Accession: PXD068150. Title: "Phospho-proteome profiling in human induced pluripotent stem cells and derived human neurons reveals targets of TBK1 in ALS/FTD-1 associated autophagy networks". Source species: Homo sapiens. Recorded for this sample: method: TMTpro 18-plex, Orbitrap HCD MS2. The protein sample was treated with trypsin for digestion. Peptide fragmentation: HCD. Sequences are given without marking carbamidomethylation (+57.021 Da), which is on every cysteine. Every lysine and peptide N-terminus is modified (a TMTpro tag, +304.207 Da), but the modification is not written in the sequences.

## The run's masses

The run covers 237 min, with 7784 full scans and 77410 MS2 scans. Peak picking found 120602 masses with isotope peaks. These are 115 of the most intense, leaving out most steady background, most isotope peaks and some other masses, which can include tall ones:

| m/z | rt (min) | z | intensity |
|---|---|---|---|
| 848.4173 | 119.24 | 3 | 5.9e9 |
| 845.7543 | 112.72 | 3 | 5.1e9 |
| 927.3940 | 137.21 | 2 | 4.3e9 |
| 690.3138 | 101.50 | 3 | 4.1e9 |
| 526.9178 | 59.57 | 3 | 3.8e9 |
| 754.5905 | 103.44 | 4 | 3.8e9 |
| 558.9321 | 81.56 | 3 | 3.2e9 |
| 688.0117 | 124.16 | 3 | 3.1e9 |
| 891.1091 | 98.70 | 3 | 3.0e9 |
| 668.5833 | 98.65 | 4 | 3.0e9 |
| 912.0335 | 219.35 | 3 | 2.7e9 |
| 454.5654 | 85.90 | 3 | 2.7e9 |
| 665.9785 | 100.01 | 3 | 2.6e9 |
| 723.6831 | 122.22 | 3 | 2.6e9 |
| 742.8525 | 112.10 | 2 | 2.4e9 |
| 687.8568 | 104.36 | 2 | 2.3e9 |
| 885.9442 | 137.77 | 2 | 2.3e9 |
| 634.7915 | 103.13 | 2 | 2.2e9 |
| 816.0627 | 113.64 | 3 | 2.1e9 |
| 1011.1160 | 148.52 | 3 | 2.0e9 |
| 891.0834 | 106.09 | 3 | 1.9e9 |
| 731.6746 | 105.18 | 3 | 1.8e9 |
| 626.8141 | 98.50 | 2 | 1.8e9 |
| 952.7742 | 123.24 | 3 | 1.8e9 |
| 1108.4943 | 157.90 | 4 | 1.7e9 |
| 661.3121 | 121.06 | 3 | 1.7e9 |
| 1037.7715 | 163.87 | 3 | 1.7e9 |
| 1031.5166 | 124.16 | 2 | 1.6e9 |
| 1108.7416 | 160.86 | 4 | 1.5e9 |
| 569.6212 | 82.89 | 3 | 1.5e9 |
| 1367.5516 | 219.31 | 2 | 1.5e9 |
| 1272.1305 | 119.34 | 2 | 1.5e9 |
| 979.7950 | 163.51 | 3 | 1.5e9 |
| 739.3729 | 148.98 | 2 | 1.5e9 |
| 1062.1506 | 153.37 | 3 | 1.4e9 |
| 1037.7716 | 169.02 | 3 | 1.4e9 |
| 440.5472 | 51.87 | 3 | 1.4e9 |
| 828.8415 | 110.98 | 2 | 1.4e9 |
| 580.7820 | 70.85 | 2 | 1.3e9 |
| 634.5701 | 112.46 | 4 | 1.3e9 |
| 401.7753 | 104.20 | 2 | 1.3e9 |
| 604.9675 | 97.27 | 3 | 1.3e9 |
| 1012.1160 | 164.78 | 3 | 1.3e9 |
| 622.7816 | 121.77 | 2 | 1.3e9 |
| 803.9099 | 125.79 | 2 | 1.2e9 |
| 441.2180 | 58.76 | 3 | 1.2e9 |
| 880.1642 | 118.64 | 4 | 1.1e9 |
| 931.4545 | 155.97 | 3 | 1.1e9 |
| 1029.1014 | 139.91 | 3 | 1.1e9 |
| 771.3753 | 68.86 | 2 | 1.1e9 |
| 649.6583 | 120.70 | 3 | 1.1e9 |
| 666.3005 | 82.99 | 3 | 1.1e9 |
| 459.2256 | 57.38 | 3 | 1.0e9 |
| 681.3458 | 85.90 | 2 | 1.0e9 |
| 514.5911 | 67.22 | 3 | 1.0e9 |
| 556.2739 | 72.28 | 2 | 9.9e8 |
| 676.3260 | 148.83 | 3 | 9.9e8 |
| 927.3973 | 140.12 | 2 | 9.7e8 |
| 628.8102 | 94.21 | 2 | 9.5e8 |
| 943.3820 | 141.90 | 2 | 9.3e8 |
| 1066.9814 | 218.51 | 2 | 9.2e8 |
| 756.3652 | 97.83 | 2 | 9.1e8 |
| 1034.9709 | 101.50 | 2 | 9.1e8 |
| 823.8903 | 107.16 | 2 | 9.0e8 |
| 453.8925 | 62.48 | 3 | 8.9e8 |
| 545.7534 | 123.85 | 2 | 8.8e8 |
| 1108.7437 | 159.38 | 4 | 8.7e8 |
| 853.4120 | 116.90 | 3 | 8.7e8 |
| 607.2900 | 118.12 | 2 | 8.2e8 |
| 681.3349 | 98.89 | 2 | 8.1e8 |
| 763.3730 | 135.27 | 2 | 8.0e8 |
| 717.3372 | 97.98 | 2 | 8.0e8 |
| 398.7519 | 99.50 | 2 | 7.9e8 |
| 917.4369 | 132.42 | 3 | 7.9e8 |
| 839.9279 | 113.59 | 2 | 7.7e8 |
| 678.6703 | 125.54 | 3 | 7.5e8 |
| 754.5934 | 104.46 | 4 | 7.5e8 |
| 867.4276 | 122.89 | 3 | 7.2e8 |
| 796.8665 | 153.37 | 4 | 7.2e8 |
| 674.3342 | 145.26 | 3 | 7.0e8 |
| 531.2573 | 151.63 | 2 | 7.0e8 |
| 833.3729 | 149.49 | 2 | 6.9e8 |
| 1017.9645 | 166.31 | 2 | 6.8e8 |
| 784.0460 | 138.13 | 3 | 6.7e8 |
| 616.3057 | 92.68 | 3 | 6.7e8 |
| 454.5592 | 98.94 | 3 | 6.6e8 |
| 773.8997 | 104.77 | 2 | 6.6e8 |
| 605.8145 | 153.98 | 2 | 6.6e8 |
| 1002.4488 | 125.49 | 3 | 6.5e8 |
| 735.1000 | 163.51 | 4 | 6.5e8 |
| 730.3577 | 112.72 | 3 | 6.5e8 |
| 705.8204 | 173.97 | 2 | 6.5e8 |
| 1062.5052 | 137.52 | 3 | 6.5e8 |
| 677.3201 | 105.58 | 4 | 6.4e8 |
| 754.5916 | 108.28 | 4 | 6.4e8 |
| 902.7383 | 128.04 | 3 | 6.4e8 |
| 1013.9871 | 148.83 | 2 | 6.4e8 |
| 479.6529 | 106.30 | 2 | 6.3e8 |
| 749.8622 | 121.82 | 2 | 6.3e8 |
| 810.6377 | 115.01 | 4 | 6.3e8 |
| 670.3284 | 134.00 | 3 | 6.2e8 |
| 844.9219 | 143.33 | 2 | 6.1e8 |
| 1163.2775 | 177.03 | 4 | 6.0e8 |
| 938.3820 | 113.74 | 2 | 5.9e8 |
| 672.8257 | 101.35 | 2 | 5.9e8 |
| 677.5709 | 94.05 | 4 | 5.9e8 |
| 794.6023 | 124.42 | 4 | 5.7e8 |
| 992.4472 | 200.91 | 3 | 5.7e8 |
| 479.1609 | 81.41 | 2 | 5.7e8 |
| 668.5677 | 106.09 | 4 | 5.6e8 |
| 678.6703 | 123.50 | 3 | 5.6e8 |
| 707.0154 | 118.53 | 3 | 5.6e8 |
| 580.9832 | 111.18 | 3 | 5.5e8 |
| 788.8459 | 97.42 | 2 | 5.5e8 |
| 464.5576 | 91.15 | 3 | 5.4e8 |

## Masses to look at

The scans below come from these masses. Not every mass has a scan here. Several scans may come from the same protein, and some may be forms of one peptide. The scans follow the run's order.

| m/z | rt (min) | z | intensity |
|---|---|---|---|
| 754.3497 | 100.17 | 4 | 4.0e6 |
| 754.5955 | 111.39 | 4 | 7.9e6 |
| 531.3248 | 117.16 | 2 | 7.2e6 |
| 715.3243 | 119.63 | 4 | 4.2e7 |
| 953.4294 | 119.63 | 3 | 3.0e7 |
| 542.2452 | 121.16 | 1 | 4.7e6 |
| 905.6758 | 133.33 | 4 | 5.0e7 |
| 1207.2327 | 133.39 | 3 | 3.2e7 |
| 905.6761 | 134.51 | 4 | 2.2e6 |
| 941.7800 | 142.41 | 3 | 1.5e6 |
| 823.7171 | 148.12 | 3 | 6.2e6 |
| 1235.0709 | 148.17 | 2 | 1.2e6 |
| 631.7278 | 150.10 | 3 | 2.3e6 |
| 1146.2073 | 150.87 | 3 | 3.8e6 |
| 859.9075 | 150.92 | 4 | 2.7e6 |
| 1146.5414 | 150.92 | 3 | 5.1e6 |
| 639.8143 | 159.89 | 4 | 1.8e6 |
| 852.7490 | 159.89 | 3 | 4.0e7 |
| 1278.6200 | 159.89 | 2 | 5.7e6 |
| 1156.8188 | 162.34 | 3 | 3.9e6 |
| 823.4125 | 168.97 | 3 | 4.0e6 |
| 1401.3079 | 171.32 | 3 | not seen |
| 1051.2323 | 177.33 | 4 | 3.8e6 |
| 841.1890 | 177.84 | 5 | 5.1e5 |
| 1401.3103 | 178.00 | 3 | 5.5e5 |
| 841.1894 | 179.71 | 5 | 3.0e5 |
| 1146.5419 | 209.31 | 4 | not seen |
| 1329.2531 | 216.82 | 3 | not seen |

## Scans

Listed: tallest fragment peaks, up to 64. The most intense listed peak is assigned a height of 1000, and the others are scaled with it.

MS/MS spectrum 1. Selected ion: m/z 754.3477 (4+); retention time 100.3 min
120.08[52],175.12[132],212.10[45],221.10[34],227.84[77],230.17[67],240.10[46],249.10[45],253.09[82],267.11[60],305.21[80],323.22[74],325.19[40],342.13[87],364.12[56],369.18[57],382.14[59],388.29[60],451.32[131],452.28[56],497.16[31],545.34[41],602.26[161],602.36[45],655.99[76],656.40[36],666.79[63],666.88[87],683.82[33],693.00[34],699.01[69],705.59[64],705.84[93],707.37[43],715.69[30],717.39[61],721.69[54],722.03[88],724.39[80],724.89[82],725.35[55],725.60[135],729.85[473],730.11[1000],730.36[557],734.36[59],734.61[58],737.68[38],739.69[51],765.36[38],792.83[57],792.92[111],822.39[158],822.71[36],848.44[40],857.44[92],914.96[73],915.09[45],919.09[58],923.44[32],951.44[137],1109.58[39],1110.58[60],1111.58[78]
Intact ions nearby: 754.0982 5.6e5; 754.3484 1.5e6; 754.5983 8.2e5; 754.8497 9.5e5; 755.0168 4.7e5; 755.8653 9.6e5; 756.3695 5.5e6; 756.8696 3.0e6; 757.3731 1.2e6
Peptide call: FAS(ph)DDEHDEHDENGATGPVKR
Est. probability: 99%
Protein: Lupus La protein (SSB, P05455)
Marked peaks:
prec-H3PO4^4+ isotope 730.11
prec-H3PO4^4+ 2nd isotope 730.36
prec-H3PO4^4+ 729.85
b8-H3PO4^2+ 602.26
b5-H3PO4 822.39
b6-H3PO4 951.44
y1 175.12
y12^2+ 792.92
y13^2+ 857.44
y10^2+ 666.88
y11^2+ isotope 724.89
intact tag 305.21
y11^2+ 724.39
y15^3+ 655.99
y14^2+ 914.96
y16^3+ 699.01
b9-H3PO4^2+ 666.79
internal DEH 382.14
b11-H3PO4^2+ 792.83
b1 452.28
internal DEH-H2O 364.12
imm F 120.08
y9^2+ 602.36
b4-H3PO4 707.37
y8^2+ 545.34
y13-H2O^2+ 848.44
internal DDEH 497.16

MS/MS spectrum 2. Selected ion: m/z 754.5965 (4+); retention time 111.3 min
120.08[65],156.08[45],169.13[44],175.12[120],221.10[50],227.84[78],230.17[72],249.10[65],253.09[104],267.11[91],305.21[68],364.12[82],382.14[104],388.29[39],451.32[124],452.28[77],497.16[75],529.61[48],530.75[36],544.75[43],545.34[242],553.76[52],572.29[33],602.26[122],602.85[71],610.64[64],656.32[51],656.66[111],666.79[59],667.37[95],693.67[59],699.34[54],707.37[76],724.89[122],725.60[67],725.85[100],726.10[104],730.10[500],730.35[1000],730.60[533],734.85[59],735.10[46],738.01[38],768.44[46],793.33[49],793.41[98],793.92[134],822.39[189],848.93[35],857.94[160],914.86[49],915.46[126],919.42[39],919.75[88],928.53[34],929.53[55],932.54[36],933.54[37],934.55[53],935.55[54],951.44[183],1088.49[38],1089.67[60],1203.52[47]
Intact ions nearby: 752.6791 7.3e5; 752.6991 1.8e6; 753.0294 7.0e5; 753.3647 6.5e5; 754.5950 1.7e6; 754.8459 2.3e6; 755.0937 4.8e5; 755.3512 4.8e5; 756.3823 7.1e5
Peptide call: FAS(ph)DDEHDEHDENGATGPVKR at M+1
Est. probability: 35%
Protein: Lupus La protein (SSB, P05455), if the peptide is right
Marked peaks:
y8^2+ 545.34
b5-H3PO4 822.39
b6-H3PO4 951.44
b8-H3PO4^2+ 602.26
y1 175.12
internal DEH 382.14
internal DEH-H2O 364.12
b1 452.28
b4-H3PO4 707.37
internal DDEH 497.16
intact tag 305.21
imm F 120.08
y8 1089.67
b9-H3PO4^2+ 666.79
b8-H3PO4 1203.52
b7-H3PO4^2+ 544.75
b7-H3PO4 1088.49
y13-NH3^2+ 848.93

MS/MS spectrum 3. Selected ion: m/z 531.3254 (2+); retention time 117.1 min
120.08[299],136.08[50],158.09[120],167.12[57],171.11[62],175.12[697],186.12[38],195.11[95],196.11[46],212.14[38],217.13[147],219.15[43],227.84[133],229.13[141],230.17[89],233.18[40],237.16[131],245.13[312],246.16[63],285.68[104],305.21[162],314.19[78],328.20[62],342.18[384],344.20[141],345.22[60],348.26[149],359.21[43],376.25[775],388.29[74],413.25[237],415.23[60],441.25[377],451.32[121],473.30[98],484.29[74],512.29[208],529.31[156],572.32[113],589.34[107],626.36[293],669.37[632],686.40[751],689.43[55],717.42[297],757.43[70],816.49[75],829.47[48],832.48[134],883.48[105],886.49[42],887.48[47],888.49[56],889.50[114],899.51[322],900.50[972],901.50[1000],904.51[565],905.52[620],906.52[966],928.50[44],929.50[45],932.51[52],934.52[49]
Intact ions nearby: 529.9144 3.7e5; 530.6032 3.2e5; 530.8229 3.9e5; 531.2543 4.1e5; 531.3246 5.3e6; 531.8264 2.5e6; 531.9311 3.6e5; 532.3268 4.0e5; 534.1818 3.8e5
Peptide call: APPFVAR
Est. probability: 98%
Protein: Polymerase delta-interacting protein 2 (POLDIP2, Q9Y2S7)
Marked peaks:
b1 376.25
y6 686.40
y1 175.12
y6-NH3 669.37
internal PPF 342.18
internal PPFV 441.25
imm F 120.08
b4 717.42
internal PPFVA 512.29
intact tag 305.21
a1 348.26
internal PFV 344.20
y2-NH3 229.13
y1-NH3 158.09
y5-NH3 572.32
y5 589.34
b2 473.30
b5 816.49
y2 246.16
y3-NH3 328.20
y3 345.22
internal PFVA 415.23
a4 689.43

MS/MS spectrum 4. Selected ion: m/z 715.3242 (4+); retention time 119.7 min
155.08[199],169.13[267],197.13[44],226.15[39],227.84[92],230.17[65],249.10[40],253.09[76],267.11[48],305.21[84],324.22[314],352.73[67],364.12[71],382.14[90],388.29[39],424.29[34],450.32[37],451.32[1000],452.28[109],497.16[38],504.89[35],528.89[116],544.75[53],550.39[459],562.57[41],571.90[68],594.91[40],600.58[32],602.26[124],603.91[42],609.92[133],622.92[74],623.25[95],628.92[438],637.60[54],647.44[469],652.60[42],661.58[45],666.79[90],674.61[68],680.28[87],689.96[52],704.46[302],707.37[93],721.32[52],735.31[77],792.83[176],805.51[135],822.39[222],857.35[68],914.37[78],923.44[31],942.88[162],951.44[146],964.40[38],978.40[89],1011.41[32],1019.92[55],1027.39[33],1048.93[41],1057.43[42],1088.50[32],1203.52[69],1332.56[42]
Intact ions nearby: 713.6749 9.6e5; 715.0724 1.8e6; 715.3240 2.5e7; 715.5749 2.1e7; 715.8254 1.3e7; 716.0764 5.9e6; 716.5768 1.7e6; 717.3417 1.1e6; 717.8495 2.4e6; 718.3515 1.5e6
Peptide call: FAS(ph)DDEHDEHDENGATGPVK
Est. probability: 99%
Protein: Lupus La protein (SSB, P05455)
Marked peaks:
y1 451.32
y3 647.44
y2 550.39
y3^2+ 324.22
y4 704.46
internal PV-CO 169.13
b5-H3PO4 822.39
internal GP 155.08
b11-H3PO4^2+ 792.83
b14-H3PO4^2+ 942.88
b6-H3PO4 951.44
y5 805.51
b8-H3PO4^2+ 602.26
b1 452.28
b4-H3PO4 707.37
b9-H3PO4^2+ 666.79
internal DEH 382.14
b15-H3PO4^2+ 978.40
intact tag 305.21
b13-H3PO4^2+ 914.37
b10-H3PO4^2+ 735.31
internal HD 253.09
internal DEH-H2O 364.12
b8-H3PO4 1203.52
b12-H3PO4^2+ 857.35
y4^2+ 352.73
b7-H3PO4^2+ 544.75
internal EH 267.11
b14^3+ 661.58
internal PV 197.13
b17-H3PO4^2+ 1057.43
b9-H3PO4 1332.56
internal EH-H2O 249.10
internal DDEH 497.16
a1 424.29
b15^2+ 1027.39
b7-H3PO4 1088.50

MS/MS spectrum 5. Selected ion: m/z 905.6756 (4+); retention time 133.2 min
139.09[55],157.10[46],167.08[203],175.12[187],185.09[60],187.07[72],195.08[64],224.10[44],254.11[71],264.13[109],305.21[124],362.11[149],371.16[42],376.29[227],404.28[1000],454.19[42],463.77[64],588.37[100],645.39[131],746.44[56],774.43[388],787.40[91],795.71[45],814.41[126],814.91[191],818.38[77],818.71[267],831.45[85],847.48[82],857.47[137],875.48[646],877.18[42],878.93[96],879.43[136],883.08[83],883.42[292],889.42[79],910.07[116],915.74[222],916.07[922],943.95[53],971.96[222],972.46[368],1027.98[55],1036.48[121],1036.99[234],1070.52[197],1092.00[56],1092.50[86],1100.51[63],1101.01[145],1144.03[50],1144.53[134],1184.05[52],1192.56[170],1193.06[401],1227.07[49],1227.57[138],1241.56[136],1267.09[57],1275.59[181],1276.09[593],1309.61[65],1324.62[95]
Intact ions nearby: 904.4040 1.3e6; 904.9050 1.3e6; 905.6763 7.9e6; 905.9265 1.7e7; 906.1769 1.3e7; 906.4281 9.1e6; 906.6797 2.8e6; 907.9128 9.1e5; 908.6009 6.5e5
Peptide call: VPSGETPPS(ph)PSQEGEEGSGLSRPGEAGLGGQER
Est. probability: 98%
Protein: Zinc finger protein 219 (ZNF219, Q9P2Y4)
Marked peaks:
b1 404.28
b6 875.48
y24^2+ isotope 1193.06
b5 774.43
y20^2+ isotope 972.46
y21^2+ isotope 1036.99
a1 376.29
y27^3+ 915.74
y20^2+ 971.96
internal PS-H2O 167.08
y11 1070.52
y17^2+ isotope 814.91
y1 175.12
b22^2+ 1275.59
y24^2+ 1192.56
internal PPS(ph) 362.11
y22^2+ isotope 1101.01
y25-H3PO4^2+ isotope 1227.57
b6-H2O 857.47
y18^2+ isotope 879.43
y23^2+ isotope 1144.53
b4 645.39
y17^2+ 814.41
intact tag 305.21
y21^2+ 1036.48
b3 588.37
y18^2+ 878.93
y8 787.40
y22-NH3^2+ isotope 1092.50
a6 847.48
internal GE 187.07
y22^2+ 1100.51
internal PS 185.09
a5 746.44
y22-NH3^2+ 1092.00
y21-NH3^2+ 1027.98
y24-NH3^2+ 1184.05
y23^2+ 1144.03
y25-H3PO4^2+ 1227.07
internal PS-CO 157.10
internal PSGE 371.16

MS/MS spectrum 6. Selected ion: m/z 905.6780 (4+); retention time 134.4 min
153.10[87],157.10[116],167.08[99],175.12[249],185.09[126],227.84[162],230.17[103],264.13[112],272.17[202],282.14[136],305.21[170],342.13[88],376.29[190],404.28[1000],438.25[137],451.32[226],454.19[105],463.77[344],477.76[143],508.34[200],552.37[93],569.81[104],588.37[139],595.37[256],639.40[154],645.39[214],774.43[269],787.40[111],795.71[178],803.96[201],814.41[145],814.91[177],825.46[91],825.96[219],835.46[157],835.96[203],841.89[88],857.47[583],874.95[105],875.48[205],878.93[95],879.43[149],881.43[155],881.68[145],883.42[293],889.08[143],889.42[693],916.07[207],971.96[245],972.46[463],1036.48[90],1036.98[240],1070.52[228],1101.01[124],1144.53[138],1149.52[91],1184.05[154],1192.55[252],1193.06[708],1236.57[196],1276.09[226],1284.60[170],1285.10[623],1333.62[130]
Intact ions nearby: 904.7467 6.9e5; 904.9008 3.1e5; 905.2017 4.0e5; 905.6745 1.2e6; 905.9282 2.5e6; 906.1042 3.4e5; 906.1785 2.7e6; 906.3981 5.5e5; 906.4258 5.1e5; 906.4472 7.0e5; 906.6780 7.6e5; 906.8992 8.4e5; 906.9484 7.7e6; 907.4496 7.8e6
Same precursor as scan 5. The peaks in common include scan 5's y1, y8, y11, y17^2+, y18^2+, y20^2+, y21^2+ and y24^2+.
Peptide call: VPSGETPPS(ph)PSQEGEEGSGLSRPGEAGLGGQER
Est. probability: 80%
Alternative assignments: VPSGET(ph)PPSPSQEGEEGSGLSRPGEAGLGGQER (5%)
The peaks do not settle the modification site.
Protein: Zinc finger protein 219 (ZNF219, Q9P2Y4)
Marked peaks for the first candidate:
b1 404.28
b6-H2O 857.47
y20^2+ isotope 972.46
b5 774.43
y24^2+ 1192.55
y1 175.12
y20^2+ 971.96
y11 1070.52
b4 645.39
b6 875.48
b9 1236.57
a1 376.29
y17^2+ isotope 814.91
intact tag 305.21
y24-NH3^2+ 1184.05
y18^2+ isotope 879.43
y17^2+ 814.41
b3 588.37
b10 1333.62
y8 787.40
y18^2+ 878.93
y21^2+ 1036.48

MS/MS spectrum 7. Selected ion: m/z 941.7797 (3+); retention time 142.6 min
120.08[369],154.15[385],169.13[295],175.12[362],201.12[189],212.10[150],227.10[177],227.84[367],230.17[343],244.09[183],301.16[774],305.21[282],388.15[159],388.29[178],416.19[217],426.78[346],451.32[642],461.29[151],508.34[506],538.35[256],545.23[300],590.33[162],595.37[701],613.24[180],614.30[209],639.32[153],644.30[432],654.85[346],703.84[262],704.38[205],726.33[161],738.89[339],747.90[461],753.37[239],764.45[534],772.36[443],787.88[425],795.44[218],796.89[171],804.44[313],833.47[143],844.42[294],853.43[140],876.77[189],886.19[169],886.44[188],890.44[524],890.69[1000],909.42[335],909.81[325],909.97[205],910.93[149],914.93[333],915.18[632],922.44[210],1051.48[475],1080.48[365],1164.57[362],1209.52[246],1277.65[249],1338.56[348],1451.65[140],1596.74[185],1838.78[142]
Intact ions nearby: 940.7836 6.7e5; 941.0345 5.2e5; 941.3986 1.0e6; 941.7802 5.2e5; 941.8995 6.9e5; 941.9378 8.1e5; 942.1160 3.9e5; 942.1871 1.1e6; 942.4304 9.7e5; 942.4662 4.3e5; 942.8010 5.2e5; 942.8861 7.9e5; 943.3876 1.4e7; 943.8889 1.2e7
Peptide call: QESSGEEIIM(ox)GDPAQS(ph)PESK
Est. probability: 90%
Protein: Zinc finger protein 629 (ZNF629, Q9UEG4)
Marked peaks:
y1 451.32
y4 764.45
b7 1051.48
b8 1164.57
intact tag 305.21
y2 538.35
b9 1277.65
b6 922.44
y8^2+ 614.30
b12 1596.74
y5-H3PO4 833.47

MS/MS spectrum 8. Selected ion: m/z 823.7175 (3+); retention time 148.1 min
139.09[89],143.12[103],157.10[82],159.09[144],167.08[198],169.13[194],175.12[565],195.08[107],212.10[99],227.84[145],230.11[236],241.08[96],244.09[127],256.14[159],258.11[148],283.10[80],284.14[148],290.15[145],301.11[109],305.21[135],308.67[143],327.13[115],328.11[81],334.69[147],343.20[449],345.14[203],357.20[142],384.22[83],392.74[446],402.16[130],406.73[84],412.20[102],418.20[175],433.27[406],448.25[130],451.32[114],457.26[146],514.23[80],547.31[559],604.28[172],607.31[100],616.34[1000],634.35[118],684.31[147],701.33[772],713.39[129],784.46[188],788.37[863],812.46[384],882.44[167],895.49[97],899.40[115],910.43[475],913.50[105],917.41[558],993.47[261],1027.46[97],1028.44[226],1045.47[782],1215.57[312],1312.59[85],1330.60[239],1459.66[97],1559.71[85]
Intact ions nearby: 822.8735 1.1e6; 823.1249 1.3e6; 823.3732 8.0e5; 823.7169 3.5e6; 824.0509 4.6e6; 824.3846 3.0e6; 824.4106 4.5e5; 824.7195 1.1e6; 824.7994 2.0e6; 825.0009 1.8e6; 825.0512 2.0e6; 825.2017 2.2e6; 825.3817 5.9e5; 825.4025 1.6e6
Peptide call: QNS(ph)PVTQDGIQESPWQDR
Est. probability: 99%
Protein: Breast cancer anti-estrogen resistance protein 3 (BCAR3, O75815)
Marked peaks:
b3-H3PO4 616.34
y6 788.37
y8 1045.47
y5 701.33
y1 175.12
b2 547.31
y7 917.41
b5 910.43
b1 433.27
b5-H3PO4 812.46
y10 1215.57
b6-H2O 993.47
y11 1330.60
internal TQ 230.11
y8-NH3 1028.44
internal TQD 345.14
y3 418.20
y4 604.28
a5 882.44
internal PW-CO 256.14
internal QE 258.11
internal PW 284.14
y5-NH3 684.31
y2 290.15
imm W 159.09
intact tag 305.21
internal TQDG 402.16
b4-H3PO4 713.39
internal QD 244.09
internal TQD-H2O 327.13
y7-H2O 899.40
internal QDG 301.11
b6-H3PO4 913.50
internal PWQ 412.20
internal TQ-H2O 212.10
y8-H2O 1027.46
y11-H2O 1312.59
y13 1559.71
y8-H2O^2+ 514.23

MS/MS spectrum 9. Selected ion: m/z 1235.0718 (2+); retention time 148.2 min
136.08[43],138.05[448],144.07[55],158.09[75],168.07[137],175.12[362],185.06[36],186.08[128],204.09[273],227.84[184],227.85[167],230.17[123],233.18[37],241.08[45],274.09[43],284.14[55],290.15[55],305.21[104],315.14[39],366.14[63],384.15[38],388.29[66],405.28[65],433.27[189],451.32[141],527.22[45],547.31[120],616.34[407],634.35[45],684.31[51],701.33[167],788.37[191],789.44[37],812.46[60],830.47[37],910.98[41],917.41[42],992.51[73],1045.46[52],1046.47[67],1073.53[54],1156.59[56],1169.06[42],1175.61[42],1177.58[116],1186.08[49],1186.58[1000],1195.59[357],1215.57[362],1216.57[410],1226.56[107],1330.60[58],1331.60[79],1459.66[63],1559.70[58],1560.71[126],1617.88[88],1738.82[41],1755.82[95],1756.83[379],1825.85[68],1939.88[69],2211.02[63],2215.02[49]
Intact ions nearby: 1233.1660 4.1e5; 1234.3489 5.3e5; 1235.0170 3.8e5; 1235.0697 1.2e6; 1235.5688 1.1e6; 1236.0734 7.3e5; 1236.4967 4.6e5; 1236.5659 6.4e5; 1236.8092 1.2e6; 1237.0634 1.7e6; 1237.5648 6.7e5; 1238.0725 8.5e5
The same neutral mass as scan 8, at another charge and at about the same time. Recurring here: that scan's y2, y5, y6, y7, y8, y10, y11 and y13.
Peptide call: QNS(ph)PVTQDGIQESPWQDR
Est. probability: 95%
Protein: Breast cancer anti-estrogen resistance protein 3 (BCAR3, O75815)
Marked peaks:
y10 isotope 1216.57
b3-H3PO4 616.34
y10 1215.57
y1 175.12
y6 788.37
b1 433.27
y5 701.33
b2 547.31
prec-NH3^2+ 1226.56
intact tag 305.21
y15 1755.82
y11 isotope 1331.60
y1-NH3 158.09
y8 isotope 1046.47
a1 405.28
b5-H3PO4 812.46
y11 1330.60
y13 1559.70
b8-H3PO4 1156.59
y2 290.15
y8 1045.46
y5-NH3 684.31
prec-H3PO4^2+ 1186.08
internal PWQD 527.22
y7 917.41

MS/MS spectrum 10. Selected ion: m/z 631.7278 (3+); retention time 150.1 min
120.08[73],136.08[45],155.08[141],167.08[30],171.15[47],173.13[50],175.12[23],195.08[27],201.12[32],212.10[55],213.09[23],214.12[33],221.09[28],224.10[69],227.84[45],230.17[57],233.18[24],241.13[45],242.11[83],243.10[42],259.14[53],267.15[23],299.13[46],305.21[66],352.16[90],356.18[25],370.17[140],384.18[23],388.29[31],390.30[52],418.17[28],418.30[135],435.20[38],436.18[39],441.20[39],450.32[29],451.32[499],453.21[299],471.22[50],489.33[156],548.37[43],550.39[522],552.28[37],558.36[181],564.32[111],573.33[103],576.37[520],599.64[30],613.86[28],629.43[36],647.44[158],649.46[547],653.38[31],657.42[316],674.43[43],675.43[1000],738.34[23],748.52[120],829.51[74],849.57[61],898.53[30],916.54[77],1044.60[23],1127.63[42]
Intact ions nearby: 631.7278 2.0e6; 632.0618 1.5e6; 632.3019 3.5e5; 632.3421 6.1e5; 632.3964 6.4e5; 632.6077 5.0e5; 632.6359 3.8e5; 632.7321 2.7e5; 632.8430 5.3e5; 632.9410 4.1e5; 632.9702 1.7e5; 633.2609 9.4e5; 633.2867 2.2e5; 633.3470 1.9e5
Peptide call: LASVPGSQTVVVK
Est. probability: 99%
Protein: Podocalyxin (PODXL, O00592)
Marked peaks:
b4 675.43
y3 649.46
y2 550.39
b3 576.37
y1 451.32
b4-H2O 657.42
b3-H2O 558.36
a4 647.44
b2 489.33
internal PG 155.08
internal PGSQ 370.17
b1 418.30
y4 748.52
internal PGS 242.11
b7 916.54
b6 829.51
internal PGS-H2O 224.10
intact tag 305.21
y5 849.57
a1 390.30
internal PGSQT 471.22
internal TV-CO 173.13
a3 548.37
b9-H2O 1127.63
internal TV 201.12
b7-H2O 898.53
b8 1044.60

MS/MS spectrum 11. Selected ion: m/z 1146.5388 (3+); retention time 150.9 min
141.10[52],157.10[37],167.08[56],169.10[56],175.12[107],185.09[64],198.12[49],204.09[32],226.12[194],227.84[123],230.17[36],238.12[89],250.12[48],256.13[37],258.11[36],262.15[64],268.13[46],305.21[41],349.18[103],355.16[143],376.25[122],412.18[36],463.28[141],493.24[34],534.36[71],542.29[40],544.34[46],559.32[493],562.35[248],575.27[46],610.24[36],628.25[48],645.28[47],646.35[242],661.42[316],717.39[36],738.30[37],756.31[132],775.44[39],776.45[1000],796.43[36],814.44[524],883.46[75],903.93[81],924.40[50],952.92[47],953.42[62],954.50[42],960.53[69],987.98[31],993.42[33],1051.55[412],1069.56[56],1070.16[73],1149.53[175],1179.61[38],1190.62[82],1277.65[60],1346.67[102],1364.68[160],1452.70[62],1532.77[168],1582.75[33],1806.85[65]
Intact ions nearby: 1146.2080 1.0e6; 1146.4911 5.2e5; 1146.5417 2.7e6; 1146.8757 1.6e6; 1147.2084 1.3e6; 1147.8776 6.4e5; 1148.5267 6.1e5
Peptide call: ASVVDPSTESSPAPQEGSEQPAS(ph)PASPLSSR at M+1
Est. probability: 99%
Protein: TBC1 domain family member 9B (TBC1D9B, Q66K14)
Marked peaks:
b5 776.45
y8 814.44
y5 559.32
y11-H3PO4 1051.55
b4 661.42
b3 562.35
y6 646.35
internal PQ 226.12
y11 1149.53
b13 1532.77
b11 1364.68
internal PQE 355.16
b2 463.28
b1 376.25
y1 175.12
y3 349.18
b11-H2O 1346.67
internal SPA-H2O 238.12
b9 1190.62
y18-H3PO4^2+ 903.93
y9-H3PO4 883.46
a3 534.36
b7 960.53
y18-H3PO4 1806.85
internal PS 185.09
y2 262.15
y15-H3PO4 1452.70
y18^2+ isotope 953.42
b10 1277.65
internal PA 169.10
internal PS-H2O 167.08
internal PA-CO 141.10
internal PQ-CO 198.12
internal PQEGSE 628.25
y18^2+ 952.92
y11^2+ 575.27
b3-H2O 544.34
y10-H3PO4 954.50
intact tag 305.21
y5-NH3 542.29
y12-H3PO4 1179.61
internal SPA 256.13
internal PS-CO 157.10
internal QE 258.11
y7 717.39
y8-H2O 796.43
internal PQEG 412.18
y20-H3PO4^2+ 987.98

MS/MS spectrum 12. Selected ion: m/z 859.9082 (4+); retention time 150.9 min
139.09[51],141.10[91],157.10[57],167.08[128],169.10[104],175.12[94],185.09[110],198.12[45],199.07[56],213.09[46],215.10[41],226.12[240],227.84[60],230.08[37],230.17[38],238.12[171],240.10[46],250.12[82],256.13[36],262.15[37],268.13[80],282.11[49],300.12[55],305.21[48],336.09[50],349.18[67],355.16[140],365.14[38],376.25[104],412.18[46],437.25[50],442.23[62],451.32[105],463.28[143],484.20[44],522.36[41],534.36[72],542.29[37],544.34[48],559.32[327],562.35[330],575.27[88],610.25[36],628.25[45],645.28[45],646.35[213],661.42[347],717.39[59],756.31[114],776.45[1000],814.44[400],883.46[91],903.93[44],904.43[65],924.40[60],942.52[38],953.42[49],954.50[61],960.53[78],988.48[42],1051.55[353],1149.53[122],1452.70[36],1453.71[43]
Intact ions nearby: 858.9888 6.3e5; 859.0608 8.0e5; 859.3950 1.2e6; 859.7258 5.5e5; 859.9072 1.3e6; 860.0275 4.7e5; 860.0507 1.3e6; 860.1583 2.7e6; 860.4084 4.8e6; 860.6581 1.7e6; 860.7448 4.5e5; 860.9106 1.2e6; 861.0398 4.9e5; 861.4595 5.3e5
Peptide call: ASVVDPSTESSPAPQEGSEQPAS(ph)PASPLSSR
Est. probability: 99%
Protein: TBC1 domain family member 9B (TBC1D9B, Q66K14)
Marked peaks:
b5 776.45
y8 814.44
y11-H3PO4 1051.55
b4 661.42
b3 562.35
y5 559.32
internal PQ 226.12
y6 646.35
internal SPA-H2O 238.12
b2 463.28
internal PQE 355.16
internal PS-H2O 167.08
y11 1149.53
internal PS 185.09
b1 376.25
internal PA 169.10
y1 175.12
internal PA-CO 141.10
y9-H3PO4 883.46
y11^2+ 575.27
b7 960.53
a3 534.36
y3 349.18
y18-H3PO4^2+ isotope 904.43
y9-H3PO4^2+ 442.23
y10-H3PO4 954.50
y7 717.39
internal PS-CO 157.10
internal DPS 300.12
internal PAS(ph) 336.09
internal DPS-H2O 282.11
b3-H2O 544.34
intact tag 305.21
internal PQEG 412.18
internal DP 213.09
internal PQ-CO 198.12
internal PQEGSE 628.25
y18-H3PO4^2+ 903.93
y15-H3PO4 isotope 1453.71
internal VD 215.10
b7-H2O 942.52
y5-NH3 542.29
y2 262.15
internal SPA 256.13
y15-H3PO4 1452.70

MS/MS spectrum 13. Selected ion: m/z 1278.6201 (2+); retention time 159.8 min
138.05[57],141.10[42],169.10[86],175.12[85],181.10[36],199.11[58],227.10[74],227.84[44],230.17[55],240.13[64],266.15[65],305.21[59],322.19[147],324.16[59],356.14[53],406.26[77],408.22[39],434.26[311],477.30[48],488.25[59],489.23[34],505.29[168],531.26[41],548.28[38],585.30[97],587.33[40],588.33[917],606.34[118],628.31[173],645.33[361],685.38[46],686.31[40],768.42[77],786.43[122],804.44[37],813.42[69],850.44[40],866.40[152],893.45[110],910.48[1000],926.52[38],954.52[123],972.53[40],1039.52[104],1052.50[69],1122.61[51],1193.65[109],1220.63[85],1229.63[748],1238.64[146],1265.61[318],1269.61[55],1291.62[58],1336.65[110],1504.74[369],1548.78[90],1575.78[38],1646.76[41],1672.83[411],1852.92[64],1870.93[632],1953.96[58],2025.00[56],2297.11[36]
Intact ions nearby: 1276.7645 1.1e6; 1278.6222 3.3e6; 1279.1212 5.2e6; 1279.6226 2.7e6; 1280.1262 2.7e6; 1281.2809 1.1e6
Peptide call: EAT(ph)PTPAPAAPEEPPAPPEFR
Est. probability: 98%
Protein: Zinc finger protein 219 (ZNF219, Q9P2Y4)
Marked peaks:
y8 910.48
b3-H3PO4 588.33
prec-H3PO4^2+ 1229.63
y18 1870.93
y16 1672.83
y14 1504.74
y5 645.33
y11 1265.61
b1 434.26
y5-NH3 628.31
b2 505.29
b5-H2O 866.40
y2 322.19
b7-H3PO4 954.52
b5-H3PO4 786.43
y8-NH3 893.45
y12 1336.65
b10-H3PO4 1193.65
y9 1039.52
b13-H3PO4 1548.78
internal PA 169.10
y1 175.12
a1 406.26
internal PE 227.10
y7 813.42
b7 1052.50
internal PAP 266.15
internal APA 240.13
y18-H2O 1852.92
intact tag 305.21
internal EPP 324.16
y19-H3PO4 1953.96
internal PT 199.11
b10 1291.62
y20-H3PO4 2025.00
prec-H2O^2+ 1269.61
internal PEE 356.14
b9-H3PO4 1122.61
a2 477.30
b4-H3PO4 685.38
internal PA-CO 141.10
y4-NH3 531.26
b13 1646.76
b3 686.31
internal PAPAA 408.22
y4 548.28
y15 1575.78
internal PT-H2O 181.10

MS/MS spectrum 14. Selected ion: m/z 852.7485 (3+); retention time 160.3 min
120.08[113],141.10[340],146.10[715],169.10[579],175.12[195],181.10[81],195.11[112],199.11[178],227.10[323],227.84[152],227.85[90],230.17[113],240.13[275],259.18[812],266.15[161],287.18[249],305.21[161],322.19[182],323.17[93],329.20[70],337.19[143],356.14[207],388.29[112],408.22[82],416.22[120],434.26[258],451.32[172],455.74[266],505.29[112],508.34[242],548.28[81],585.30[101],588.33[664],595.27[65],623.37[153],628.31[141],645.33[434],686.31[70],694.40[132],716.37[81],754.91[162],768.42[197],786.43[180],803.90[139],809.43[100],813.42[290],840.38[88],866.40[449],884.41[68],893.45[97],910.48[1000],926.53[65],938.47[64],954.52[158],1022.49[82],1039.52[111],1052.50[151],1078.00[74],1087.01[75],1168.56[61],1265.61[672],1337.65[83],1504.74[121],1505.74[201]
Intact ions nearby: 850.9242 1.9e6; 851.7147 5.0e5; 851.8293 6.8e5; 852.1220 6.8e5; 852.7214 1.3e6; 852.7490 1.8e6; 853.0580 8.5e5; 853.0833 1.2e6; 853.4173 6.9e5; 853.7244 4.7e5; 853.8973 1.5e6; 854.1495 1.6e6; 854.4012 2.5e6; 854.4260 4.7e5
The same neutral mass as scan 13, in a different charge state. The peaks in common include that scan's y2, y4, y5, y7, y8, y9, y11 and y14.
Peptide call: EAT(ph)PTPAPAAPEEPPAPPEFR
Est. probability: 99%
Protein: Zinc finger protein 219 (ZNF219, Q9P2Y4)
Marked peaks:
y8 910.48
y11 1265.61
b3-H3PO4 588.33
internal PA 169.10
b5-H2O 866.40
y5 645.33
internal PA-CO 141.10
internal PE 227.10
y7 813.42
internal APA 240.13
y8^2+ 455.74
b1 434.26
internal PEE 356.14
y14 isotope 1505.74
y1 175.12
y2 322.19
b5-H3PO4 786.43
internal PT 199.11
intact tag 305.21
internal PAP 266.15
b7-H3PO4 954.52
b7 1052.50
internal PAPA 337.19
y5-NH3 628.31
y14 1504.74
imm F 120.08
b2 505.29
internal PP 195.11
y9 1039.52
y8-NH3 893.45
y5^2+ 323.17
y9-NH3 1022.49
internal PAPAA 408.22
y4 548.28
y6 716.37
internal PT-H2O 181.10
b3 686.31
b5 884.41
internal PAAPEE 595.27
y10 1168.56

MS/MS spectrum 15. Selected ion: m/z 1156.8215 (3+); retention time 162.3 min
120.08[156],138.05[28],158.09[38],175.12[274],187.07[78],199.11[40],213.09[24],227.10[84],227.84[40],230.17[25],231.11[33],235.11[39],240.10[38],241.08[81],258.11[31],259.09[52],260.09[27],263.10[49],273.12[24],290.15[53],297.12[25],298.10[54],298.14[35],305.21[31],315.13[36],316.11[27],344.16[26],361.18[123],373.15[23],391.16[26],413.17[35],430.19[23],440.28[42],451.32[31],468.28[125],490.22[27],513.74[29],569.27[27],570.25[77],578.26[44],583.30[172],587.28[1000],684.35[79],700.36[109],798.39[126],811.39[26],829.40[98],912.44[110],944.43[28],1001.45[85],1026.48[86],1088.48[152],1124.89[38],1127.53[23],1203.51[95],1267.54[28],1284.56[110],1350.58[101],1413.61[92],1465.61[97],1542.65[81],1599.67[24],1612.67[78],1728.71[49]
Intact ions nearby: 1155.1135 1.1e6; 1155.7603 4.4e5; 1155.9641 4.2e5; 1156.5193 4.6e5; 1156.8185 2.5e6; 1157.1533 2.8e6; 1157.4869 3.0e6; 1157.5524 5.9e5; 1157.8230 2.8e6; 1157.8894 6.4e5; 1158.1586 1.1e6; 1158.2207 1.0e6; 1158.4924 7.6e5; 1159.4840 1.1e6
Peptide call: YDTNNNEEEEGEQFDFDSGDEIPEADR
Est. probability: 99%
Protein: Rho guanine nucleotide exchange factor 10 (ARHGEF10, O15013)
Marked peaks:
y5 587.28
y1 175.12
b2 583.30
imm F 120.08
y10 1088.48
b4 798.39
b1 468.28
y3 361.18
b5 912.44
b8 1284.56
y6 700.36
y12 1350.58
y7 829.40
y13 1465.61
y11 1203.51
b9 1413.61
b6 1026.48
y9 1001.45
internal PE 227.10
b10 1542.65
internal EE-H2O 241.08
b3 684.35
internal EG 187.07
y14 1612.67
y5-NH3 570.25
internal EEG-H2O 298.10
y2 290.15
internal EE 259.09
internal FD 263.10
b12 1728.71
a1 440.28
internal PE-CO 199.11
internal FD-CO 235.11
internal EQ-H2O 240.10
y1-NH3 158.09
internal GEQ 315.13
internal PEAD 413.17
internal PEA 298.14
intact tag 305.21
internal EQ 258.11
y8 944.43
b8-NH3 1267.54
internal EEG 316.11
y4 490.22
internal DSG 260.09
y5-H2O 569.27
internal QFD 391.16
y3-NH3 344.16
y7-H2O 811.39
internal GEQ-H2O 297.12
b11 1599.67
y2-NH3 273.12

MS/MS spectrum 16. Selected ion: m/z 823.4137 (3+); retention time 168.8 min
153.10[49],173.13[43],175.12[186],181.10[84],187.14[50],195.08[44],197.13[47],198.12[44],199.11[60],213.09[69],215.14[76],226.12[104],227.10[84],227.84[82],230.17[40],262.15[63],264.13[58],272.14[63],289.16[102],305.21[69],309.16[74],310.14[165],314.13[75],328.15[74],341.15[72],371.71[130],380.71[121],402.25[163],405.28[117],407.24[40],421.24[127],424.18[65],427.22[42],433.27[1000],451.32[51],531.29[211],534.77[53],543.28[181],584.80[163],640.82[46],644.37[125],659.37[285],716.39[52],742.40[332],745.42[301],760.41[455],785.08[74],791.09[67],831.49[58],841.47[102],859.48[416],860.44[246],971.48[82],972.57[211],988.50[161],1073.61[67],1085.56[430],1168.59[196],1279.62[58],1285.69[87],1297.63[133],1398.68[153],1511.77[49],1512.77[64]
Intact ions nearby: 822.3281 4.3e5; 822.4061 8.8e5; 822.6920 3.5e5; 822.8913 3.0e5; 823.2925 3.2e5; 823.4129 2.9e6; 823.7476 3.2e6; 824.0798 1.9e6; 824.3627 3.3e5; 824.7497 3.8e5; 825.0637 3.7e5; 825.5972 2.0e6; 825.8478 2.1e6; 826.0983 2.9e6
Peptide call: QPETVLTET(ph)PQDTIELNR
Est. probability: 99%
Protein: Cell division cycle protein 27 homolog (CDC27, P30260)
Marked peaks:
b1 433.27
b4 760.41
y9 1085.56
b5 859.48
b4-H2O 742.40
y6 745.42
b3 659.37
y7 860.44
y4 531.29
b6 972.57
y10-H3PO4 1168.59
y1 175.12
y9^2+ 543.28
internal PET-H2O 310.14
y3 402.25
y10-H3PO4^2+ 584.80
y8 988.50
y12-H3PO4 1398.68
y11-H3PO4 1297.63
y5 644.37
a1 405.28
internal PQ 226.12
y2 289.16
b5-H2O 841.47
b9-H3PO4 1285.69
internal PE 227.10
y8-NH3 971.48
internal LT 215.14
internal PET 328.15
internal PQD 341.15
intact tag 305.21
b7 1073.61
y13-H3PO4 isotope 1512.77
y2-NH3 272.14
internal PE-CO 199.11
a5 831.49
y9-NH3^2+ 534.77
internal LT-CO 187.14
y13-H3PO4 1511.77
internal LT-H2O 197.13
internal PQ-CO 198.12
internal PETV 427.22

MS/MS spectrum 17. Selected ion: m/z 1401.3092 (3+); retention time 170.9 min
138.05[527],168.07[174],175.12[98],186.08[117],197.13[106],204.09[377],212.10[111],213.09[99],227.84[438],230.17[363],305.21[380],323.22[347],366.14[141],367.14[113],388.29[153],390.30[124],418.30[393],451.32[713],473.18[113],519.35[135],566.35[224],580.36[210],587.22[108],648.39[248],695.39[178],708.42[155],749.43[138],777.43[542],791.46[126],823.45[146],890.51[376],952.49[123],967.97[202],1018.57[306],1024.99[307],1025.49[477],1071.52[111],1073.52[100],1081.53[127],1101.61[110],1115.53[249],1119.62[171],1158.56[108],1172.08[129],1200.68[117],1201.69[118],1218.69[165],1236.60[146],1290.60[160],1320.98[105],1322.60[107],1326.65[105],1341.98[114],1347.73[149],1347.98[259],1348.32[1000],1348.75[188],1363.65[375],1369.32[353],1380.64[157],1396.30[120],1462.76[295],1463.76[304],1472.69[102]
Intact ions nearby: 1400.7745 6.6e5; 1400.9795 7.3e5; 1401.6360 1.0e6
Peptide call: LTEELQTVENGYHDNPTLEVM(ox)ET(ph)SSEM(ox)QEK
Est. probability: 40%
Alternative assignments: LTEELQTVENGYHDNPT(ph)LEVM(ox)ETSSEM(ox)QEK (25%); LTEELQTVENGY(ph)HDNPTLEVM(ox)ETSSEM(ox)QEK (15%); LTEELQTVENGYHDNPTLEVM(ox)ETS(ph)SEM(ox)QEK (5%)
The peaks do not settle the modification site.
Protein: Podocalyxin (PODXL, O00592)
Marked peaks for the first candidate:
y1 451.32
b4 777.43
b1 418.30
intact tag 305.21
b5 890.51
b6 1018.57
b3 648.39
y2 580.36
b7 1119.62
b8 1218.69
y3 708.42
b9 1347.73
a4 749.43
b2 519.35
y4-CH4SO 791.46
a1 390.30
b8-H2O isotope 1201.69
b8-H2O 1200.68
internal HDN 367.14
internal GYHD 473.18
y6 1071.52
b7-H2O 1101.61
y7 1158.56

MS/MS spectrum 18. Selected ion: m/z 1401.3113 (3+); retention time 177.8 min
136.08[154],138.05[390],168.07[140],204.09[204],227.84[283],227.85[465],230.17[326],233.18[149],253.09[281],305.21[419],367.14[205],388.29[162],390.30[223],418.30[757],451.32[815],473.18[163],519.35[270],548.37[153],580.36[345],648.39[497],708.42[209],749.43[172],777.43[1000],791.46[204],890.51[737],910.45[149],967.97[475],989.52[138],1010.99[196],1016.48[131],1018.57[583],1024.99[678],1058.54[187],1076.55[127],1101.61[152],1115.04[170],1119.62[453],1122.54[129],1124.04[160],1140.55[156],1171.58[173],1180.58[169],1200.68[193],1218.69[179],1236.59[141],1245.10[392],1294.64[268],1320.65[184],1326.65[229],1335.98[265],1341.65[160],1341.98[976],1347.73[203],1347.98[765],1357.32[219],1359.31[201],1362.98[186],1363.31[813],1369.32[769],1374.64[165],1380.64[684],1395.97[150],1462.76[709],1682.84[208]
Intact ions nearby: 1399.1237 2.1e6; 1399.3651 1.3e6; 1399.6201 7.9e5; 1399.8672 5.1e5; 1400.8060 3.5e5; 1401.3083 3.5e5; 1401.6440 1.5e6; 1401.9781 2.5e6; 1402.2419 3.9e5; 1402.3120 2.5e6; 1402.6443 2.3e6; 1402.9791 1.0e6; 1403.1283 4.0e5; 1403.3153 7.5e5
Peptide call: LTEELQTVENGYHDNPTLEVM(ox)ETSS(ph)EM(ox)QEK
Est. probability: 45%
Alternative assignments: LTEELQTVENGYHDNPTLEVM(ox)ETS(ph)SEM(ox)QEK (40%)
The peaks do not settle the modification site.
Protein: Podocalyxin (PODXL, O00592), if the peptide is right
Marked peaks for the first candidate:
b4 777.43
y1 451.32
b1 418.30
b5 890.51
b6 1018.57
b3 648.39
b7 1119.62
intact tag 305.21
y2 580.36
b2 519.35
a1 390.30
y3 708.42
internal HDN 367.14
y4-CH4SO 791.46
b9 1347.73
b8-H2O 1200.68
b8 1218.69
b18-NH3^2+ 1171.58
a4 749.43
b17-NH3^2+ 1115.04
internal GYHD 473.18
y7-H3PO4 1140.55
imm Y 136.08
b7-H2O 1101.61

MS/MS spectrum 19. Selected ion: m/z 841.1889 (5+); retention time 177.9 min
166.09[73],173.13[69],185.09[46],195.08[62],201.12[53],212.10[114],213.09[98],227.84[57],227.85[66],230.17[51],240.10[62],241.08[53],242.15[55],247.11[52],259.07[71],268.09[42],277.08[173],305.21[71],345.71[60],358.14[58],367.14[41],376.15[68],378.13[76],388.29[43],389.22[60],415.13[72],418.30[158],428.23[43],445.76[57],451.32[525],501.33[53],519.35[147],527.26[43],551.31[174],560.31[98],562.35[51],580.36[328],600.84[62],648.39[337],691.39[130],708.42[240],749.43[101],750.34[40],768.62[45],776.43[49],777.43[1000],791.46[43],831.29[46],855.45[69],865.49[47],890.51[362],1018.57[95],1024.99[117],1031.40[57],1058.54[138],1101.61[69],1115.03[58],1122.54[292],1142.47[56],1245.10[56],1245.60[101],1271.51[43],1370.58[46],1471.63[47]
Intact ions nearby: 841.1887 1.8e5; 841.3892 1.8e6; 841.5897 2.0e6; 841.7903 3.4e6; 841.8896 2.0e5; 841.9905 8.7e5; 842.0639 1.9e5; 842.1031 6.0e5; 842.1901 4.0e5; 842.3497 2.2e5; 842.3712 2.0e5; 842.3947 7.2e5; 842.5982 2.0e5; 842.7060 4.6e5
Peptide call: LTEELQT(ph)VENGYHDNPTLEVM(ox)ETSSEM(ox)QEK
Est. probability: 60%
Alternative assignments: LTEELQTVENGYHDNPTLEVM(ox)ETSS(ph)EM(ox)QEK (15%); LTEELQTVENGYHDNPTLEVM(ox)ETS(ph)SEM(ox)QEK (5%)
The peaks do not settle the modification site.
Protein: Podocalyxin (PODXL, O00592), if the peptide is right
Marked peaks for the first candidate:
b4 777.43
y1 451.32
b5 890.51
b3 648.39
y2 580.36
y3 708.42
internal M(ox)E 277.08
b1 418.30
b2 519.35
y3-NH3 691.39
internal NP 212.10
a4 749.43
b6 1018.57
internal M(ox)ET 378.13
intact tag 305.21
internal M(ox)E-H2O 259.07
y4 855.45
b7-H3PO4 1101.61
internal EVM(ox) 376.15
y3-H2O^2+ 345.71
internal EVM(ox)-H2O 358.14
internal LQ 242.15
b2-H2O 501.33
internal VM(ox) 247.11
y2-H2O 562.35
y4^2+ 428.23
y6-H2O^2+ 527.26
y4-CH4SO 791.46
internal HDN 367.14

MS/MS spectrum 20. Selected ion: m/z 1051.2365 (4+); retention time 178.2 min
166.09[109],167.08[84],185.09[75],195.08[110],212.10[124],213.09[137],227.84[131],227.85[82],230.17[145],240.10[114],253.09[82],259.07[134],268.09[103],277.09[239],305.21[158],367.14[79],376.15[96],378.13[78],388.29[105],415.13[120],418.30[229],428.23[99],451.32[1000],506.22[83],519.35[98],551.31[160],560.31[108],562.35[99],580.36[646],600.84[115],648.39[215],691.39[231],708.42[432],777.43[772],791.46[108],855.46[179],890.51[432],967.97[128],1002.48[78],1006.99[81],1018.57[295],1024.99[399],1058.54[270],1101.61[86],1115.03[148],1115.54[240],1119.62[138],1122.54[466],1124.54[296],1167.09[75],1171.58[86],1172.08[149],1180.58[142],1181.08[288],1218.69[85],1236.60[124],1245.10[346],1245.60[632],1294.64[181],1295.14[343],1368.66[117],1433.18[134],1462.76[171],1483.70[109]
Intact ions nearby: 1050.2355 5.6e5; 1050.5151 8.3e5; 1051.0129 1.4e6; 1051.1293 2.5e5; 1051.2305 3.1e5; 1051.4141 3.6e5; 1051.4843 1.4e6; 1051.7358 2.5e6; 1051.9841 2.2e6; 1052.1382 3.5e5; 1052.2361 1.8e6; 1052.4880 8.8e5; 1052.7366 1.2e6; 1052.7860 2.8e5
Peptide call: LTEELQTVENGYHDNPTLEVM(ox)ETS(ph)SEM(ox)QEK
Est. probability: 30%
Alternative assignments: LTEELQTVENGYHDNPTLEVM(ox)ETSS(ph)EM(ox)QEK (25%); LTEELQTVENGYHDNPTLEVM(ox)ET(ph)SSEM(ox)QEK (15%); LTEELQTVENGYHDNPT(ph)LEVM(ox)ETSSEM(ox)QEK (15%)
The peaks do not settle the modification site.
Protein: Podocalyxin (PODXL, O00592)
Marked peaks for the first candidate:
y1 451.32
b4 777.43
y2 580.36
y3 708.42
b5 890.51
b6 1018.57
b17-NH3^2+ isotope 1115.54
internal M(ox)E 277.09
y3-NH3 691.39
b1 418.30
b3 648.39
y4 855.46
intact tag 305.21
b18-NH3^2+ isotope 1172.08
b17-NH3^2+ 1115.03
b7 1119.62
internal M(ox)E-H2O 259.07
internal NP 212.10
y4-CH4SO 791.46
y4^2+ 428.23
y2-H2O 562.35
b2 519.35
internal EVM(ox) 376.15
b7-H2O 1101.61
b18-NH3^2+ 1171.58
b8 1218.69
internal HD 253.09
internal HDN 367.14
internal M(ox)ET 378.13

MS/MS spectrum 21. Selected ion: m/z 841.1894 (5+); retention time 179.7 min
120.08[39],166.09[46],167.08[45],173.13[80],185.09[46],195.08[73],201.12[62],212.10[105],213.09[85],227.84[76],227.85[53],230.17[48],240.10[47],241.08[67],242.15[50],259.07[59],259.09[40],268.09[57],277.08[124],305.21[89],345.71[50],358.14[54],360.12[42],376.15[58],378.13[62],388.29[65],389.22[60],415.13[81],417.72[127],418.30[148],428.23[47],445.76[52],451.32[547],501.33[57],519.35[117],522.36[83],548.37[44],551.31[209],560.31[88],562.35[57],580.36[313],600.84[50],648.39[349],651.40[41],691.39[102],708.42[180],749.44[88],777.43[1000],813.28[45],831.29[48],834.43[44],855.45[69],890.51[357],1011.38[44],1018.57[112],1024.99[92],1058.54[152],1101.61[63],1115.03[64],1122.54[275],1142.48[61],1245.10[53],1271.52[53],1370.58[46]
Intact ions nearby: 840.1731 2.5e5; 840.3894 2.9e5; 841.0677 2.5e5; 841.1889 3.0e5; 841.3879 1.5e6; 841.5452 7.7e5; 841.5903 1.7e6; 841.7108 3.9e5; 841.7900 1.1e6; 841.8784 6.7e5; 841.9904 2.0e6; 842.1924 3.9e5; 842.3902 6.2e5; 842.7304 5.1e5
Peptide call: LTEELQT(ph)VENGYHDNPTLEVM(ox)ETSSEM(ox)QEK
Est. probability: 60%
Alternative assignments: LTEELQTVENGYHDNPTLEVM(ox)ETS(ph)SEM(ox)QEK (10%); LTEELQTVENGYHDNPTLEVM(ox)ETSS(ph)EM(ox)QEK (10%); LTEELQTVENGYHDNPTLEVM(ox)ET(ph)SSEM(ox)QEK (5%)
The peaks do not settle the modification site.
Protein: Podocalyxin (PODXL, O00592)
Marked peaks for the first candidate:
b4 777.43
y1 451.32
b5 890.51
b3 648.39
y2 580.36
y3 708.42
b1 418.30
internal M(ox)E 277.08
b2 519.35
b6 1018.57
internal NP 212.10
y3-NH3 691.39
intact tag 305.21
a4 749.44
y4 855.45
internal EE-H2O 241.08
b7-H3PO4 1101.61
internal M(ox)ET 378.13
internal M(ox)E-H2O 259.07
internal EVM(ox) 376.15
y2-H2O 562.35
b2-H2O 501.33
internal EVM(ox)-H2O 358.14
internal LQ 242.15
y3-H2O^2+ 345.71
y4^2+ 428.23
internal M(ox)ET-H2O 360.12
internal EE 259.09

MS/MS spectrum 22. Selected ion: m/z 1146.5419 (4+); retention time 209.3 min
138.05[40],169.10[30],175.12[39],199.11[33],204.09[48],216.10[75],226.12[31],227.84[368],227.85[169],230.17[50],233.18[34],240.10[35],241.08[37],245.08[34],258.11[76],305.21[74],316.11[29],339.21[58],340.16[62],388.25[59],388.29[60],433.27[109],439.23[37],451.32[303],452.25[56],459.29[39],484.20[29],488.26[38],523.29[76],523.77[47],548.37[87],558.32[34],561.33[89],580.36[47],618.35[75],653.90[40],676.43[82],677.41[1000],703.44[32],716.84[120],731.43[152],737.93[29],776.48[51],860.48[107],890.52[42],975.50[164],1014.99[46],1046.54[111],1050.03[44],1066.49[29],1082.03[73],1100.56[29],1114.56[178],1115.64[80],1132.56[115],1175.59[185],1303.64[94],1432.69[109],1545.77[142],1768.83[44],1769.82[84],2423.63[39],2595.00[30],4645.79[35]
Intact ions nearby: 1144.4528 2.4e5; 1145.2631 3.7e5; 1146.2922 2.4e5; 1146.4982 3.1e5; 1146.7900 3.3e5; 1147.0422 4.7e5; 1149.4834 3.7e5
Peptide call: QQGLEDAEQELLS(ph)DDASSVSQIQSQTQS(ph)PQNVPEK at M+1
Est. probability: 25%
Alternative assignments: QQGLEDAEQELLSDDASSVS(ph)QIQSQTQS(ph)PQNVPEK at M+1 (10%); QQGLEDAEQELLS(ph)DDASS(ph)VSQIQSQTQSPQNVPEK at M+1 (10%); QQGLEDAEQELLS(ph)DDAS(ph)SVSQIQSQTQSPQNVPEK at M+1 (5%)
The peaks do not settle the modification site.
Protein: Gamma-adducin (ADD3, Q9UEY8), if the peptide is right
Marked peaks for the first candidate:
y3 677.41
y1 451.32
b8 1175.59
b6 975.50
b4 731.43
b11 1545.77
y17-H2O^2+ 1132.56
b7 1046.54
b1 433.27
b10 1432.69
b5 860.48
b9 1303.64
b2 561.33
y7 1115.64
internal EQ 258.11
internal SQ 216.10
b3 618.35
intact tag 305.21
internal PQN 340.16
y3^2+ 339.21
y4 776.48
y2 580.36
y5 890.52
internal PQNV 439.23
internal EQ-H2O 240.10
y7^2+ 558.32
internal ED 245.08
a4 703.44
internal PQ 226.12
internal EDA 316.11

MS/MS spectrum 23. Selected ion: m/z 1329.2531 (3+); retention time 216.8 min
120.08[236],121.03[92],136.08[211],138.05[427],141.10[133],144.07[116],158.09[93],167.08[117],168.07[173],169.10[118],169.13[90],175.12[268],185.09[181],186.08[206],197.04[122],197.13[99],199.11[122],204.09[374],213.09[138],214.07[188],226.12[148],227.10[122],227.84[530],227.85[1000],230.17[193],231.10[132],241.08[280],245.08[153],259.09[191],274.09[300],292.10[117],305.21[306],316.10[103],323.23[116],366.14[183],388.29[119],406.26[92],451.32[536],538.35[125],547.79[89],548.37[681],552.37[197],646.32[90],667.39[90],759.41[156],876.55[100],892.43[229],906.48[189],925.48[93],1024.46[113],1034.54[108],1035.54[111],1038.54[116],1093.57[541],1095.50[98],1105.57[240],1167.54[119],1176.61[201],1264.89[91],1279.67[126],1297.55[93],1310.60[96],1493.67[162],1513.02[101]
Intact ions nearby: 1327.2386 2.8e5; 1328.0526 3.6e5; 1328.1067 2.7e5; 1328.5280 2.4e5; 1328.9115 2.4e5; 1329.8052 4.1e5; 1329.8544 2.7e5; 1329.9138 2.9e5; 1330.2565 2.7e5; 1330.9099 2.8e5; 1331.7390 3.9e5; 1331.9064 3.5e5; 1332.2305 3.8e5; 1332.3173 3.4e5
Peptide call: unidentified

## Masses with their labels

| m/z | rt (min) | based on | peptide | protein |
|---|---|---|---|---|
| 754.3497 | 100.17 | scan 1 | FAS(ph)DDEHDEHDENGATGPVKR | SSB |
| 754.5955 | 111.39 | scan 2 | FAS(ph)DDEHDEHDENGATGPVKR at M+1 (only a guess) | SSB, if the peptide is right |
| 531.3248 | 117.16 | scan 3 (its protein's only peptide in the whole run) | APPFVAR | POLDIP2 (rests on one peptide) |
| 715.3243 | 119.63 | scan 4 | FAS(ph)DDEHDEHDENGATGPVK | SSB |
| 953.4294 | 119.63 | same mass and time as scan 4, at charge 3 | FAS(ph)DDEHDEHDENGATGPVK | SSB |
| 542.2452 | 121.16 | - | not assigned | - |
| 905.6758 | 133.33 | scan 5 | VPSGETPPS(ph)PSQEGEEGSGLSRPGEAGLGGQER | ZNF219 |
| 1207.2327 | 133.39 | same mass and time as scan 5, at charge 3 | VPSGETPPS(ph)PSQEGEEGSGLSRPGEAGLGGQER | ZNF219 |
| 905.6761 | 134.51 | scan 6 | VPSGETPPS(ph)PSQEGEEGSGLSRPGEAGLGGQER (site uncertain) | ZNF219 |
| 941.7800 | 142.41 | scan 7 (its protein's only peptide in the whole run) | QESSGEEIIM(ox)GDPAQS(ph)PESK | ZNF629 (rests on one peptide) |
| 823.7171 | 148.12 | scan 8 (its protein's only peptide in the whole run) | QNS(ph)PVTQDGIQESPWQDR | BCAR3 (rests on one peptide) |
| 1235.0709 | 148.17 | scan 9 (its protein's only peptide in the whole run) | QNS(ph)PVTQDGIQESPWQDR | BCAR3 (rests on one peptide) |
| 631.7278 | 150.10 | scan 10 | LASVPGSQTVVVK | PODXL |
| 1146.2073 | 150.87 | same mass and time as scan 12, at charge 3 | ASVVDPSTESSPAPQEGSEQPAS(ph)PASPLSSR | TBC1D9B |
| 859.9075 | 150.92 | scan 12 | ASVVDPSTESSPAPQEGSEQPAS(ph)PASPLSSR | TBC1D9B |
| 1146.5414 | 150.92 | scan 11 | ASVVDPSTESSPAPQEGSEQPAS(ph)PASPLSSR at M+1 | TBC1D9B |
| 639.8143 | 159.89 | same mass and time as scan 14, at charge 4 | EAT(ph)PTPAPAAPEEPPAPPEFR | ZNF219 |
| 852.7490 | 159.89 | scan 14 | EAT(ph)PTPAPAAPEEPPAPPEFR | ZNF219 |
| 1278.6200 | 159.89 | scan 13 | EAT(ph)PTPAPAAPEEPPAPPEFR | ZNF219 |
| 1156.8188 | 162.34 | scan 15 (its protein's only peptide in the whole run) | YDTNNNEEEEGEQFDFDSGDEIPEADR | ARHGEF10 (rests on one peptide) |
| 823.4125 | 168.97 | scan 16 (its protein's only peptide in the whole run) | QPETVLTET(ph)PQDTIELNR | CDC27 (rests on one peptide) |
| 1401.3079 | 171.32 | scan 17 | LTEELQTVENGYHDNPTLEVM(ox)ET(ph)SSEM(ox)QEK (site uncertain) | PODXL |
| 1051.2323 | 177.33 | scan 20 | LTEELQTVENGYHDNPTLEVM(ox)ETS(ph)SEM(ox)QEK (site uncertain) | PODXL |
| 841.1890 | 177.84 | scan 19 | LTEELQT(ph)VENGYHDNPTLEVM(ox)ETSSEM(ox)QEK (uncertain) | PODXL, if the peptide is right |
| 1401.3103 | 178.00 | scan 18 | LTEELQTVENGYHDNPTLEVM(ox)ETSS(ph)EM(ox)QEK (only a guess) | PODXL, if the peptide is right |
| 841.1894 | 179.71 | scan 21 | LTEELQT(ph)VENGYHDNPTLEVM(ox)ETSSEM(ox)QEK (site uncertain) | PODXL |
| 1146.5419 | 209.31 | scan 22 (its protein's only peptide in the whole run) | QQGLEDAEQELLS(ph)DDASSVSQIQSQTQS(ph)PQNVPEK at M+1 (only a guess) | ADD3, if the peptide is right (rests on one peptide) |
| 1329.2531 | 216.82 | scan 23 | not assigned | - |

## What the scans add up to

- Scans 1 and 4: 2 peptides of Lupus La protein (SSB, P05455). These scans cover residues 364-384 of its 408 residues. Scan 2 may belong here too.
- Scans 5, 6, 13 and 14: 2 peptides of Zinc finger protein 219 (ZNF219, Q9P2Y4). These scans cover residues 255-275 and 690-722 of its 722 residues.
- Scans 10, 17, 20 and 21: 2 peptides of Podocalyxin (PODXL, O00592). These scans cover residues 399-411 and 496-525 of its 558 residues. Scans 18 and 19 may belong here too.